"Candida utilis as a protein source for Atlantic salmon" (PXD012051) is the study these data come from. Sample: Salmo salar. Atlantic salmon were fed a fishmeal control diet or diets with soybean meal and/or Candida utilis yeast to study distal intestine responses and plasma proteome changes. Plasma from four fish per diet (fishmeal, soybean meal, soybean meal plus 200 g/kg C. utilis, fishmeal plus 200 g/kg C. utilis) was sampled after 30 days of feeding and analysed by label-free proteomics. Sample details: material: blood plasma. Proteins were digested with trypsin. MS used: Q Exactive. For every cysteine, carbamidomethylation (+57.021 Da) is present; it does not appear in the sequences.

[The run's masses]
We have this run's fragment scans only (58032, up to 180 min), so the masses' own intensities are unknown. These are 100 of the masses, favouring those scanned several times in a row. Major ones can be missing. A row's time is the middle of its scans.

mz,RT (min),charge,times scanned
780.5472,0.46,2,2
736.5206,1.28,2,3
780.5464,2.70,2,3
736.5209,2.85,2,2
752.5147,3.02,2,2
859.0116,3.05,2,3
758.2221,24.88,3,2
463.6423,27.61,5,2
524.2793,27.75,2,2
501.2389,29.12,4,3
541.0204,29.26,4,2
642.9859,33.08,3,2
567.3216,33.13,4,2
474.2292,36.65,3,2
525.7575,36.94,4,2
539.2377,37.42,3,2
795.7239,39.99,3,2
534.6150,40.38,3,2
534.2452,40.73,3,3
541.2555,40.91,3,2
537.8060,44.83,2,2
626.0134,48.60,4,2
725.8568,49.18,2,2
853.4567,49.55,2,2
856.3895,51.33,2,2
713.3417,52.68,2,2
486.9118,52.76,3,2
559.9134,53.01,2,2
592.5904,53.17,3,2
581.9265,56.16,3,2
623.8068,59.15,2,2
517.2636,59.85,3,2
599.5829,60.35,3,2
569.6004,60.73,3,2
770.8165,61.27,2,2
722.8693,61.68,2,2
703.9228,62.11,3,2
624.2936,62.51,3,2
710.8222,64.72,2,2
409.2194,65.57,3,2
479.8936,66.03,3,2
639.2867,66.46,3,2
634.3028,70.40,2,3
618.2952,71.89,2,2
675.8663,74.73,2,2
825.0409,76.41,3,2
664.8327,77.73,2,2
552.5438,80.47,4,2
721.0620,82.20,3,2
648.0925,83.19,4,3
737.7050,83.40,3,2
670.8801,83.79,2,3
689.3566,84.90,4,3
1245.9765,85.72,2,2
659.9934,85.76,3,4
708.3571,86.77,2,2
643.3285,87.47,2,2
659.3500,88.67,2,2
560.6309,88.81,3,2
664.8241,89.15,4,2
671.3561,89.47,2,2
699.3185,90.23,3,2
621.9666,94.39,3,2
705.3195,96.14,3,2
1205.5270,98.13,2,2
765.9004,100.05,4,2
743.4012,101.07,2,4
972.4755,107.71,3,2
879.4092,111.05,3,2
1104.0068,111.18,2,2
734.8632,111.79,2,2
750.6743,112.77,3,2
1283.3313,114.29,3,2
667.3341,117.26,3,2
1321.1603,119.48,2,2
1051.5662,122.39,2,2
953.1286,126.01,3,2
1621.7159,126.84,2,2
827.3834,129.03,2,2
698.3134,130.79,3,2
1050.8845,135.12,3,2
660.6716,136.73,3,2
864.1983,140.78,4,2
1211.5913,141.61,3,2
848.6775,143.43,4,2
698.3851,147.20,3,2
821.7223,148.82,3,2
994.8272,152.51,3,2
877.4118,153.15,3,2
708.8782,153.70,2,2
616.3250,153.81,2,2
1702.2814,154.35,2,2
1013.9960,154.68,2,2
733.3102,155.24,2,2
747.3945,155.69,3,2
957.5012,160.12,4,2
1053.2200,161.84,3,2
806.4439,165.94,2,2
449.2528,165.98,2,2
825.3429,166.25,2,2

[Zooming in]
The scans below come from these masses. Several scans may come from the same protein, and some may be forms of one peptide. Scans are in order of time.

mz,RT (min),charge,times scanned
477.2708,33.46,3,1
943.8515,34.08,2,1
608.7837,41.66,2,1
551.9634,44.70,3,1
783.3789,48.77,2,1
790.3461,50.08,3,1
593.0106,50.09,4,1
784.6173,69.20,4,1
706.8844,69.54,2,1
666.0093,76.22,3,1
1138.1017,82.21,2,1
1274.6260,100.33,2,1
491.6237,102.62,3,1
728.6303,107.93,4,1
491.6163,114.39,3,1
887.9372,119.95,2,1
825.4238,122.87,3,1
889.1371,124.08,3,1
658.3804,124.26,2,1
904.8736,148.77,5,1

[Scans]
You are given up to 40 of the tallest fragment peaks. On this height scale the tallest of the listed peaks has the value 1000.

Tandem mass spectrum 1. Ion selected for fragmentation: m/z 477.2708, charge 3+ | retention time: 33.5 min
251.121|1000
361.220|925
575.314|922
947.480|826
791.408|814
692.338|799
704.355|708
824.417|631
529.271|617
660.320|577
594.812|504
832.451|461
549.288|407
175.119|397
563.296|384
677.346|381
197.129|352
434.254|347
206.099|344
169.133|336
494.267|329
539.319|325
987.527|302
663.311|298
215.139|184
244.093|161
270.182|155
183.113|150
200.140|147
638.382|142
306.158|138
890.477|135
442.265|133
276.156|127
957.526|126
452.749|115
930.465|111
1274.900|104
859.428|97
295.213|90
Fragment matches: {"b3-H2O++": 169.133, "y1": 175.119, "y3": 361.220, "y9-H2O++": 529.271, "y5": 575.314, "y10++": 594.812, "y6": 704.355, "y7": 832.451, "y8": 947.480}
Sequence: LKIQDKEVDVSR
Confidence in the match: confident, 99%

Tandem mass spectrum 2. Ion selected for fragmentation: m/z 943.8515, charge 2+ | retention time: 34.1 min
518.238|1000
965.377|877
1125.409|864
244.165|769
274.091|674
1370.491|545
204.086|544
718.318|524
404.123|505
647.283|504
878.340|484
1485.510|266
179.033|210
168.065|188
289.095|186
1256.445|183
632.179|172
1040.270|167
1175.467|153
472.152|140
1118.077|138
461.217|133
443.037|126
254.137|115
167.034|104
Fragment matches: {"y2": 244.165, "int CQ": 289.095, "int CQD": 404.123, "y4": 461.217, "y5": 518.238, "y6": 647.283, "y7": 718.318, "y8": 878.340, "y9": 965.377, "y10": 1125.409, "y11": 1256.445, "y12": 1370.491, "y13": 1485.510}
Sequence: ICQDNMCSCAEGGCPK
Confidence in the match: confident, 99%

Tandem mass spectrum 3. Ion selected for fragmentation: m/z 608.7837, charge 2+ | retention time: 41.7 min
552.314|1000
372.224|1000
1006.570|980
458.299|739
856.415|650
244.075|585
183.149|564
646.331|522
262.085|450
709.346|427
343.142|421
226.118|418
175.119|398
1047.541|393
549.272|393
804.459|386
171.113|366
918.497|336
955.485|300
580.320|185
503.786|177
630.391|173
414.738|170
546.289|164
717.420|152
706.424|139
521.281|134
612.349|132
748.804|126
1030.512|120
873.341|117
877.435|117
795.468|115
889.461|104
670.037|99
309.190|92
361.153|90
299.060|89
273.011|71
Fragment matches: {"b2-H2O": 244.075, "b2": 262.085, "b3-H2O": 343.142, "b3": 361.153, "y3": 372.224, "y5": 546.289, "y6": 709.346, "y7": 856.415, "y8": 955.485}
Sequence: CTVFYSSPQK
Confidence in the match: fairly confident, 90%

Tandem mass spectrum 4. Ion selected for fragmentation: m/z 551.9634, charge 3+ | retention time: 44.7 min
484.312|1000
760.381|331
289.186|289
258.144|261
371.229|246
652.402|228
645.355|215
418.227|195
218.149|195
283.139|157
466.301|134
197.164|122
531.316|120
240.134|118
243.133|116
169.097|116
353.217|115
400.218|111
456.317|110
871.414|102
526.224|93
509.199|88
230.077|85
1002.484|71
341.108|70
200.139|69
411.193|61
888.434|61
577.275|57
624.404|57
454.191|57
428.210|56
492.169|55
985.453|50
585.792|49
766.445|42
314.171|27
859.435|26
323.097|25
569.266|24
Fragment matches: {"int PA": 169.097, "y2-H2O": 200.139, "y2": 218.149, "int DN": 230.077, "b2-H2O": 240.134, "int EL": 243.133, "b2": 258.144, "int PAN": 283.139, "y3": 289.186, "int LEA": 314.171, "b3-H2O": 353.217, "b3": 371.229, "y4-H2O": 400.218, "y4": 418.227, "int NLEA": 428.210, "a4": 456.317, "b4-H2O": 466.301, "b4": 484.312, "int PANQD": 526.224, "y5": 531.316, "y11-NH3++": 577.275, "y11++": 585.792, "a6": 624.404, "y6": 645.355, "b6": 652.402, "y7": 760.381, "b7": 766.445, "y8-NH3": 871.414, "y8": 888.434, "y9-NH3": 985.453, "y9": 1002.484}
Sequence: KELLPANQDNLEAAK
Confidence in the match: confident, 99%

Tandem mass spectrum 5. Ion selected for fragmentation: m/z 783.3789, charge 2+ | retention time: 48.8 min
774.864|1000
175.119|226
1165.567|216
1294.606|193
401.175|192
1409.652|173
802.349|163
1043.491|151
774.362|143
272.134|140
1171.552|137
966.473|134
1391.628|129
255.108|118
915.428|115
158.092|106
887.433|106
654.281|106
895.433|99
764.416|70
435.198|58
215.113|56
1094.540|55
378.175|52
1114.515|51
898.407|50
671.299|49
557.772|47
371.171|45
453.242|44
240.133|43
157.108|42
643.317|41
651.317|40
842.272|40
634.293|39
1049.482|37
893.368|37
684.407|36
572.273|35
Fragment matches: {"y1-H2O": 157.108, "y1-NH3": 158.092, "y1": 175.119, "y2-NH3": 215.113, "b2-NH3": 255.108, "b2": 272.134, "y3-NH3": 378.175, "b3": 401.175, "y4-NH3": 435.198, "b10++": 557.772, "y6-NH3": 634.293, "y6": 651.317, "b6-NH3": 654.281, "b6": 671.299, "y7": 764.416, "p-H2O++": 774.362, "p-NH3++": 774.864, "b7": 802.349, "a8": 887.433, "y8": 895.433, "b8-NH3": 898.407, "b8": 915.428, "y9": 966.473, "b9": 1043.491, "y10": 1094.540, "b10": 1114.515, "y11": 1165.567, "b11": 1171.552, "y12": 1294.606, "b13": 1391.628, "y13": 1409.652}
Sequence: RDEAQAMIQAGYGR
Confidence in the match: confident, 99%

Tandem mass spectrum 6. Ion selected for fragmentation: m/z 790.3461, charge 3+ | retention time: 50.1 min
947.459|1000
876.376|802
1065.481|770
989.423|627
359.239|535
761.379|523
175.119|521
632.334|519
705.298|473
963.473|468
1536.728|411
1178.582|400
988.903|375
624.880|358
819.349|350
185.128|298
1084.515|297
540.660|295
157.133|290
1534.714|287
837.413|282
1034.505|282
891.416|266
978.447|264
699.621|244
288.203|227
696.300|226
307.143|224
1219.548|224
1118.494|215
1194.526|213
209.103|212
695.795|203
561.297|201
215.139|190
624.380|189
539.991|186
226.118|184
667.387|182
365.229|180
Fragment matches: {"a2": 157.133, "y1": 175.119, "b2": 185.128, "y2": 288.203, "y3": 359.239, "y5": 561.297, "y6": 632.334, "y7": 761.379, "y8": 947.459, "y17++": 988.903, "y9": 1084.515}
Sequence: ALAHSDNEADTCHWEASDALR
Confidence in the match: confident, 99%

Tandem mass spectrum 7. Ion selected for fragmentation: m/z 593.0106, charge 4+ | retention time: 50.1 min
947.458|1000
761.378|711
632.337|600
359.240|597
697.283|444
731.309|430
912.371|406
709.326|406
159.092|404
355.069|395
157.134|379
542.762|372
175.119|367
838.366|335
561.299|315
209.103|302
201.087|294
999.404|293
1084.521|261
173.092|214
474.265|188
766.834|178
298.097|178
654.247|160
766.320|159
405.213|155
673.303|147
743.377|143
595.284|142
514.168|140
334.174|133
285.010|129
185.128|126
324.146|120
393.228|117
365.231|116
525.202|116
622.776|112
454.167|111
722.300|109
The same neutral mass as scan 6, in a different charge state and at about the same time. Shared peaks include scan 6's b2, y1, y3, y5, y6, y7, y8 and y9.
Fragment matches: {"a2": 157.134, "Imm-W": 159.092, "int EA-CO": 173.092, "y1": 175.119, "b2": 185.128, "int EA": 201.087, "int AH": 209.103, "int CH": 298.097, "int HW": 324.146, "y3": 359.240, "a4": 365.231, "b4": 393.228, "int HSDN": 454.167, "y4": 474.265, "int DTCH": 514.168, "y9++": 542.762, "y5": 561.299, "b6": 595.284, "y10++": 622.776, "y6": 632.337, "y11++": 673.303, "b7": 709.326, "y12-NH3++": 722.300, "y7": 761.378, "b8": 838.366, "y8": 947.458, "y9": 1084.521}
Sequence: ALAHSDNEADTCHWEASDALR
Confidence in the match: confident, 99%

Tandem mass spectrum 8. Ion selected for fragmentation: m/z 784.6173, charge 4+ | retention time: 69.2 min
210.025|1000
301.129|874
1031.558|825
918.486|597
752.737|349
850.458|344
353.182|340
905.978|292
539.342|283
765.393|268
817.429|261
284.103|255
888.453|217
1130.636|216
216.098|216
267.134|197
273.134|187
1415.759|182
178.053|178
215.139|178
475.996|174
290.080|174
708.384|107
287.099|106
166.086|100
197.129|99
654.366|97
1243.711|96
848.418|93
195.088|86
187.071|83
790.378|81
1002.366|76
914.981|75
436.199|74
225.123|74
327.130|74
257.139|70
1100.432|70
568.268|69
Fragment matches: {"int GE": 187.071, "a2": 215.139, "int QS": 216.098, "b2-H2O": 225.123, "int NGD": 287.099, "int CE": 290.080, "b3-H2O": 353.182, "y4": 539.342, "b5-H2O": 568.268, "y5": 654.366, "y12++": 708.384, "y6": 817.429, "y15++": 850.458, "y16-NH3++": 905.978, "y8": 1031.558, "y9": 1130.636, "y10": 1243.711, "y12": 1415.759}
Sequence: ELQSQCESCGEQGLNGDLVITYDVHRK
Confidence in the match: fairly confident, 90%

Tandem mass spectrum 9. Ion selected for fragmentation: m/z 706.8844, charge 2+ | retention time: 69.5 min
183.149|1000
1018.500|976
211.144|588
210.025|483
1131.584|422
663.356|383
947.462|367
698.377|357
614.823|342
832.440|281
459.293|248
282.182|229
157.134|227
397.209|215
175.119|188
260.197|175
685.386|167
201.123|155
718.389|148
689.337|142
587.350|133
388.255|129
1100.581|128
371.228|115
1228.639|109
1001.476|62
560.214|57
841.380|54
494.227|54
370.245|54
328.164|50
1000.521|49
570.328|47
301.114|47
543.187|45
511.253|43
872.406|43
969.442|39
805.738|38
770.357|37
Fragment matches: {"a2": 157.134, "int PL-CO": 183.149, "int PL": 211.144, "y2": 260.197, "b3": 282.182, "int ADN": 301.114, "int QAQ": 328.164, "y3-H2O": 370.245, "y3-NH3": 371.228, "y3": 388.255, "int PLAD": 397.209, "y4": 459.293, "int PLADN": 511.253, "y5-NH3": 570.328, "y5": 587.350, "y11++": 614.823, "p-NH3++": 698.377, "y6": 718.389, "y7": 832.440, "y8": 947.462, "y9-NH3": 1001.476, "y9": 1018.500, "y10": 1131.584, "y11": 1228.639}
Sequence: LAPLADNMQAQLK
Confidence in the match: confident, 99%

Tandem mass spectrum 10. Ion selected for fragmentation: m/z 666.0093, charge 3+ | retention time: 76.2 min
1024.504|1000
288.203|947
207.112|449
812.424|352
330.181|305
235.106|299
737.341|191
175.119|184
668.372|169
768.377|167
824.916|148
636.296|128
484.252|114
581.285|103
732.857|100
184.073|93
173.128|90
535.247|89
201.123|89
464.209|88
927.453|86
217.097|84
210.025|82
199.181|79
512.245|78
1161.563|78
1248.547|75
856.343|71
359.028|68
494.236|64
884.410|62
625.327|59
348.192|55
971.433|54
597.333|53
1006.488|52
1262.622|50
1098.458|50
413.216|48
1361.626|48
Fragment matches: {"int SI-CO": 173.128, "y1": 175.119, "int SI": 201.123, "a2": 207.112, "b2-H2O": 217.097, "b2": 235.106, "y2": 288.203, "b3-H2O": 330.181, "b3": 348.192, "y11++": 581.285, "y6": 668.372, "y14++": 732.857, "y15++": 768.377, "y8": 812.424, "y16++": 824.916, "y9": 927.453, "y10-H2O": 1006.488, "y10": 1024.504, "y11": 1161.563, "y12": 1262.622}
Sequence: FSILATTTHPDGSPAPDLR
Confidence in the match: confident, 99%
Probable second peptide in the scan: VLPSDSTTLNSFTTASSDR [z=3] - y4 464.209, y5 535.247, y6 636.296, y7 737.341, y8 884.410

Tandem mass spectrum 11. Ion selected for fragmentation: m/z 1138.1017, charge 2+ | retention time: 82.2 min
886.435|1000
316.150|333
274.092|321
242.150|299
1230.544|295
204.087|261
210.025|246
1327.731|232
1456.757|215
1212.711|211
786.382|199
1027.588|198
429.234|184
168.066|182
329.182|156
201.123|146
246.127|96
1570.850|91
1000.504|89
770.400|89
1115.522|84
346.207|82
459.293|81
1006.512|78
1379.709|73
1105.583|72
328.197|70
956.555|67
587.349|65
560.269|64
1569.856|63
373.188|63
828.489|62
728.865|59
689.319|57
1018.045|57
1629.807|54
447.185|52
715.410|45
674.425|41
Fragment matches: {"y2-NH3": 201.123, "b2": 242.150, "y3-H2O": 328.197, "b3": 329.182, "y3": 346.207, "y4": 459.293, "y5": 587.349, "b6-NH3": 689.319, "y6": 715.410, "y7": 828.489, "y8": 956.555, "y9": 1027.588, "y11": 1212.711, "y12": 1327.731, "y13": 1456.757, "y14": 1569.856, "y14 M+1": 1570.850}
Sequence: IQSETFLEDGKAQLQQIQAK
Confidence in the match: confident, 99%

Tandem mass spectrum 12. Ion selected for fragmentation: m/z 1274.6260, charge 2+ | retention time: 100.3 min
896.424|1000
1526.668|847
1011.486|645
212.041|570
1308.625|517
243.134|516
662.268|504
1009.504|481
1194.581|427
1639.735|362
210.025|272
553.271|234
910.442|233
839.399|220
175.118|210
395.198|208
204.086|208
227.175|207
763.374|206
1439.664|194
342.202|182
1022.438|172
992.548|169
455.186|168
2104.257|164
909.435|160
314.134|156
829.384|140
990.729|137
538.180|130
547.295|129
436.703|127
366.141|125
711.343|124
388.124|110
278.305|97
Fragment matches: {"y1": 175.118, "b2": 227.175, "int LLD": 342.202, "y3": 395.198, "int PNNE": 455.186, "y5": 553.271, "y7": 711.343, "y8": 839.399, "y9": 896.424, "y10": 1009.504, "y12": 1194.581, "y13": 1308.625, "y14": 1439.664}
Sequence: LLLDPNNELSMNGQLGQSASAGYR
Confidence in the match: fairly confident, 90%

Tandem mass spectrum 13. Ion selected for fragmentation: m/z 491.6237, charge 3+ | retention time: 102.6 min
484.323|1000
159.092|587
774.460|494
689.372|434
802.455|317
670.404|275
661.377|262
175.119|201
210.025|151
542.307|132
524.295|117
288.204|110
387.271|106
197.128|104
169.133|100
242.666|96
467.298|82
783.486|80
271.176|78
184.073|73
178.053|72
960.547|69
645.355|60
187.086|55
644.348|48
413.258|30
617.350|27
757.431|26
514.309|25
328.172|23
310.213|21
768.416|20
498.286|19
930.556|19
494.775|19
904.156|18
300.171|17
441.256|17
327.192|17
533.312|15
Fragment matches: {"Imm-W": 159.092, "int PV-CO": 169.133, "y1": 175.119, "int PV": 197.128, "y4++": 242.666, "y2-NH3": 271.176, "y2": 288.204, "int LW": 300.171, "int PVL": 310.213, "y5-NH3++": 327.192, "b3": 328.172, "y3": 387.271, "a4": 413.258, "b4": 441.256, "y4-NH3": 467.298, "y4": 484.323, "b8++": 494.775, "a5": 514.309, "b5-H2O": 524.295, "b5": 542.307, "a6": 661.377, "y5": 670.404, "b6": 689.372, "a7": 774.460, "y6": 783.486, "b7": 802.455, "y7": 930.556}
Sequence: RNGITFLWPVLR via the M+1 peak
Confidence in the match: confident, 99%

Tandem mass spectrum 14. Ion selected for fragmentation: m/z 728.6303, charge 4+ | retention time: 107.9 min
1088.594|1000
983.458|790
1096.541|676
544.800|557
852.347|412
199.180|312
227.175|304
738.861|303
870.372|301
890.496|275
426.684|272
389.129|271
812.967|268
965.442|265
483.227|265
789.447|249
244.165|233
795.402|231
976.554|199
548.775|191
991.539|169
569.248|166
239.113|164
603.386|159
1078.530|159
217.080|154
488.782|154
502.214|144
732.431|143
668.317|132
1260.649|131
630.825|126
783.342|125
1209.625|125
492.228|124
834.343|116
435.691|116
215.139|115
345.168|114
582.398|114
Fragment matches: {"int LL-CO": 199.180, "int LT": 215.139, "int TD": 217.080, "int LL": 227.175, "b3-H2O": 345.168, "int TDGD": 389.129, "b8-H2O++": 426.684, "b8++": 435.691, "b9-H2O++": 483.227, "y10++": 544.800, "b10++": 548.775, "y5": 603.386, "y12++": 630.825, "y6": 732.431, "y14++": 738.861, "b7": 783.342, "y7": 789.447, "y15++": 795.402, "b8": 870.372, "y8": 890.496, "b9-H2O": 965.442, "b9": 983.458, "y9": 991.539, "b10-H2O": 1078.530, "y10": 1088.594, "b10": 1096.541, "b11": 1209.625, "y12": 1260.649}
Sequence: HPQEGSFSLLILLTDGDPTTGETNLKK
Confidence in the match: confident, 99%

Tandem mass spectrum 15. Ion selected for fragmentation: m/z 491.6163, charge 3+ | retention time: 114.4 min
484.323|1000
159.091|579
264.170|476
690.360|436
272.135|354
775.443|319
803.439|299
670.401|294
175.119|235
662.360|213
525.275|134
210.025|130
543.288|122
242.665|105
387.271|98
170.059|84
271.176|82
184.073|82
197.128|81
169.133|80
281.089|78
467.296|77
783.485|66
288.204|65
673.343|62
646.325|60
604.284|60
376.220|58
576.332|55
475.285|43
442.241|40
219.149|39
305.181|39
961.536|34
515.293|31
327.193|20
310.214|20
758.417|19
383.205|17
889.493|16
Fragment matches: {"Imm-W": 159.091, "int PV-CO": 169.133, "y1": 175.119, "int PV": 197.128, "y4++": 242.665, "y2-NH3": 271.176, "b2": 272.135, "y2": 288.204, "int PVL": 310.214, "y5-NH3++": 327.193, "int WPV": 383.205, "y3": 387.271, "b4": 442.241, "y4-NH3": 467.296, "y4": 484.323, "a5": 515.293, "b5-H2O": 525.275, "b5": 543.288, "a6": 662.360, "y5": 670.401, "b6": 690.360, "a7": 775.443, "y6": 783.485, "b7": 803.439}
Sequence: RN[Deamidated]GITFLWPVLR
Confidence in the match: confident, 98%

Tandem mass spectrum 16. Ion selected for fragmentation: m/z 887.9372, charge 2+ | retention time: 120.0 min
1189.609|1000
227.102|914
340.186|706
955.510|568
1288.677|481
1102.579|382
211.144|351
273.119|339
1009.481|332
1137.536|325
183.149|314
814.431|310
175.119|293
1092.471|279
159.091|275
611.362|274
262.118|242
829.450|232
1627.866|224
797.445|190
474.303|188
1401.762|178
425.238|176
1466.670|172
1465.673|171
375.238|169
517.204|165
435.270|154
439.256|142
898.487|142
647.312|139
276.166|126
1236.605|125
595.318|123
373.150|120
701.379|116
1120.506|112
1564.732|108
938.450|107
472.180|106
Fragment matches: {"y1": 175.119, "a2": 183.149, "b2": 211.144, "b4": 425.238, "y3": 435.270, "y7": 938.450, "y8": 1009.481, "y9-NH3": 1120.506, "y9": 1137.536, "y10": 1236.605, "y12": 1465.673, "y12 M+1": 1466.670, "y13": 1564.732}
Sequence: PLVDNVQAQMEDLFR
Confidence in the match: confident, 99%

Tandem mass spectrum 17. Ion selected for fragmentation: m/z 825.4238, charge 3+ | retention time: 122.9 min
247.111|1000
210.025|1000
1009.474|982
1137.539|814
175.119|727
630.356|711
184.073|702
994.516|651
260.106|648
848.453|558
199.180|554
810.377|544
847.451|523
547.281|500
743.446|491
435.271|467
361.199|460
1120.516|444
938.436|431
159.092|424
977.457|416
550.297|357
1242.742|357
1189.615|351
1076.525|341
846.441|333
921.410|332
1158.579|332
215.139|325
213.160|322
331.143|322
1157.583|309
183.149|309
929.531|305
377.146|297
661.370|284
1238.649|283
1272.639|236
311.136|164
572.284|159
Relative to scan 16, this peptide measures about 699.39 Da heavier. Recurring here: scan 16's y1, y3, y7, y8 and y9.
Fragment matches: {"y1": 175.119, "b2": 260.106, "b3": 331.143, "y3": 435.271, "y4": 550.297, "b5": 572.284, "y6": 810.377, "y7-NH3": 921.410, "y7": 938.436, "y8": 1009.474, "y9-NH3": 1120.516, "y9": 1137.539, "b11": 1238.649}
Sequence: MQAQLKPLVDNVQAQMEDLFR
Confidence in the match: confident, 99%

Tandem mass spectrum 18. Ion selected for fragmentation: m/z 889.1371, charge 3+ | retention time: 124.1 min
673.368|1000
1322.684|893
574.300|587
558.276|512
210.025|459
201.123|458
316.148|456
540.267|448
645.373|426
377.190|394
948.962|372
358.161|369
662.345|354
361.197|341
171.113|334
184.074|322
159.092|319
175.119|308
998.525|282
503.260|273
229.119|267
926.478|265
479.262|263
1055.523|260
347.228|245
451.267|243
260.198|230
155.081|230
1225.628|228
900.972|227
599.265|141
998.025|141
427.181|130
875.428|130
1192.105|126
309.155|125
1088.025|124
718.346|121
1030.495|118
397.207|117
Fragment matches: {"b2": 201.123, "y2": 260.198, "int PPN": 309.155, "b3": 316.148, "y3": 347.228, "int DLE": 358.161, "int PGLE": 397.207, "int PPNAV": 479.262, "int PPPPN": 503.260, "b5-H2O": 540.267, "b5": 558.276, "int PPPPNA": 574.300, "int PGLESD": 599.265, "y17++": 900.972, "y8": 926.478, "y19++": 998.025, "y19++ M+1": 998.525, "y9": 1055.523, "y11": 1225.628, "y12": 1322.684}
Sequence: SIDLEIPPPPNAVPGLESDTYISIK
Confidence in the match: fairly confident, 90%

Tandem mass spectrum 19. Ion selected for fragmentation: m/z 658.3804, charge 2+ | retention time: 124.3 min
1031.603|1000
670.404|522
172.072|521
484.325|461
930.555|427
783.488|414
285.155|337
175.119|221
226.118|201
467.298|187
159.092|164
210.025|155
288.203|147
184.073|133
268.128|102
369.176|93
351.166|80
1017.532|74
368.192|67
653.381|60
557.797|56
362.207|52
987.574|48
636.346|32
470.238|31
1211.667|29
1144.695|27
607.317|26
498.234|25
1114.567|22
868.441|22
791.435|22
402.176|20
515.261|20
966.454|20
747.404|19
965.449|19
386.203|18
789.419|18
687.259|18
Against scan 15, the neutral mass is about 157.08 Da lighter. Recurring here: that scan's y1, y2, y4, y5 and y6. Shifted by that mass: that scan's b4 to 285.155 (b3 here), b5 to 386.203 (b4 here).
Fragment matches: {"Imm-W": 159.092, "b2": 172.072, "y1": 175.119, "b3-NH3": 268.128, "b3": 285.155, "y2": 288.203, "int ITF": 362.207, "b4-H2O": 368.192, "b4-NH3": 369.176, "b4": 386.203, "y4-NH3": 467.298, "y4": 484.325, "b5-H2O": 515.261, "y5-NH3": 653.381, "y5": 670.404, "y6": 783.488, "y7": 930.555, "y8": 1031.603, "y9": 1144.695}
Sequence: NGITFLWPVLR
Confidence in the match: confident, 99%

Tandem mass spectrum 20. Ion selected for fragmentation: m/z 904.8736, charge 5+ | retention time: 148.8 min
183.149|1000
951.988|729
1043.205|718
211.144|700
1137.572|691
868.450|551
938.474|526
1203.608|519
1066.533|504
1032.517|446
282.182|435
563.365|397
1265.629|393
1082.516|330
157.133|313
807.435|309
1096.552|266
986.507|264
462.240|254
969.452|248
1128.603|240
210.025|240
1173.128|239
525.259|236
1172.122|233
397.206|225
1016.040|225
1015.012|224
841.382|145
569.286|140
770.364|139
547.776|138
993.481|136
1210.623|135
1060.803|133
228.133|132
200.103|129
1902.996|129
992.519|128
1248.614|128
Fragment matches: {"a2": 157.133, "int PL-CO": 183.149, "int QA": 200.103, "int PL": 211.144, "int VQ": 228.133, "b3": 282.182, "int PLAD": 397.206, "y8-NH3++": 525.259, "y4": 563.365, "y9++": 569.286, "y6": 807.435, "y7": 938.474, "y16++": 951.988, "y17++": 1016.040, "y8": 1066.533, "b31+++": 1128.603, "y9": 1137.572, "y20++": 1172.122, "y10-NH3": 1248.614, "y10": 1265.629}
Sequence: LAPLADNMQAQLKPLAENMQAQLKPLVDNVQAQMEDLFRK
Confidence in the match: fairly confident, 90%

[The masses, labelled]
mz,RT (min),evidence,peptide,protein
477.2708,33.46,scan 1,LKIQDKEVDVSR,Inter-alpha-trypsin inhibitor heavy chain H3 isoform X1 (A0A1S3L906)
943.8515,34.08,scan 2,ICQDNMCSCAEGGCPK,Complement C4 (A0A1S3T028)
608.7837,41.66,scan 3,CTVFYSSPQK,Complement C4 (A0A1S3T028)
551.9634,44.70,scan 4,KELLPANQDNLEAAK,Inter-alpha-trypsin inhibitor heavy chain H3 isoform X1 (A0A1S3L906)
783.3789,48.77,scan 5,RDEAQAMIQAGYGR,Complement C4 (A0A1S3T028)
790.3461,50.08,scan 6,ALAHSDNEADTCHWEASDALR,Complement C4 (A0A1S3T028)
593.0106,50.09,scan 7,ALAHSDNEADTCHWEASDALR,Complement C4 (A0A1S3T028)
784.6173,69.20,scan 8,ELQSQCESCGEQGLNGDLVITYDVHRK,Inter-alpha-trypsin inhibitor heavy chain H3 isoform X1 (A0A1S3L906)
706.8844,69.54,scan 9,LAPLADNMQAQLK,AFP4
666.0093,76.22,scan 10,FSILATTTHPDGSPAPDLR,Complement C4 (A0A1S3T028)
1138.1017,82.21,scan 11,IQSETFLEDGKAQLQQIQAK,AFP4
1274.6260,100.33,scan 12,LLLDPNNELSMNGQLGQSASAGYR,Inter-alpha-trypsin inhibitor heavy chain H3 isoform X1 (A0A1S3L906)
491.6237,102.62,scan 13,RNGITFLWPVLR via the M+1 peak,Inter-alpha-trypsin inhibitor heavy chain H3 isoform X1 (A0A1S3L906)
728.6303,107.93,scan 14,HPQEGSFSLLILLTDGDPTTGETNLKK,Inter-alpha-trypsin inhibitor heavy chain H3 isoform X1 (A0A1S3L906)
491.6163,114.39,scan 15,RN[Deamidated]GITFLWPVLR,Inter-alpha-trypsin inhibitor heavy chain H3 isoform X1 (A0A1S3L906)
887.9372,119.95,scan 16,PLVDNVQAQMEDLFR,AFP4
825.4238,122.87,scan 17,MQAQLKPLVDNVQAQMEDLFR,AFP4
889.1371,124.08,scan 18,SIDLEIPPPPNAVPGLESDTYISIK,Complement C4 (A0A1S3T028)
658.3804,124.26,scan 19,NGITFLWPVLR,Inter-alpha-trypsin inhibitor heavy chain H3 isoform X1 (A0A1S3L906)
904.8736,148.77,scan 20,LAPLADNMQAQLKPLAENMQAQLKPLVDNVQAQMEDLFRK,AFP4

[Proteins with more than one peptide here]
- Scans 1, 4, 8, 12, 13, 14, 15 and 19: 7 peptides of Inter-alpha-trypsin inhibitor heavy chain H3 isoform X1 (LOC106565161, A0A1S3L906). These scans cover residues 217-243, 321-335, 363-389, 729-752, 820-831 and 860-871 of its 908 residues.
- Scans 2, 3, 5, 6, 7, 10 and 18: 6 peptides of Complement C4 (LOC106612870, A0A1S3T028). These scans cover residues 370-388, 951-975, 1034-1047, 1206-1226, 1540-1549 and 1556-1571 of its 1719 residues.
- Scans 9, 11, 16, 17 and 20: 5 peptides of Type-4 ice-structuring protein (AFP4, B5X6Y1). These scans cover residues 51-110 of its 120 residues.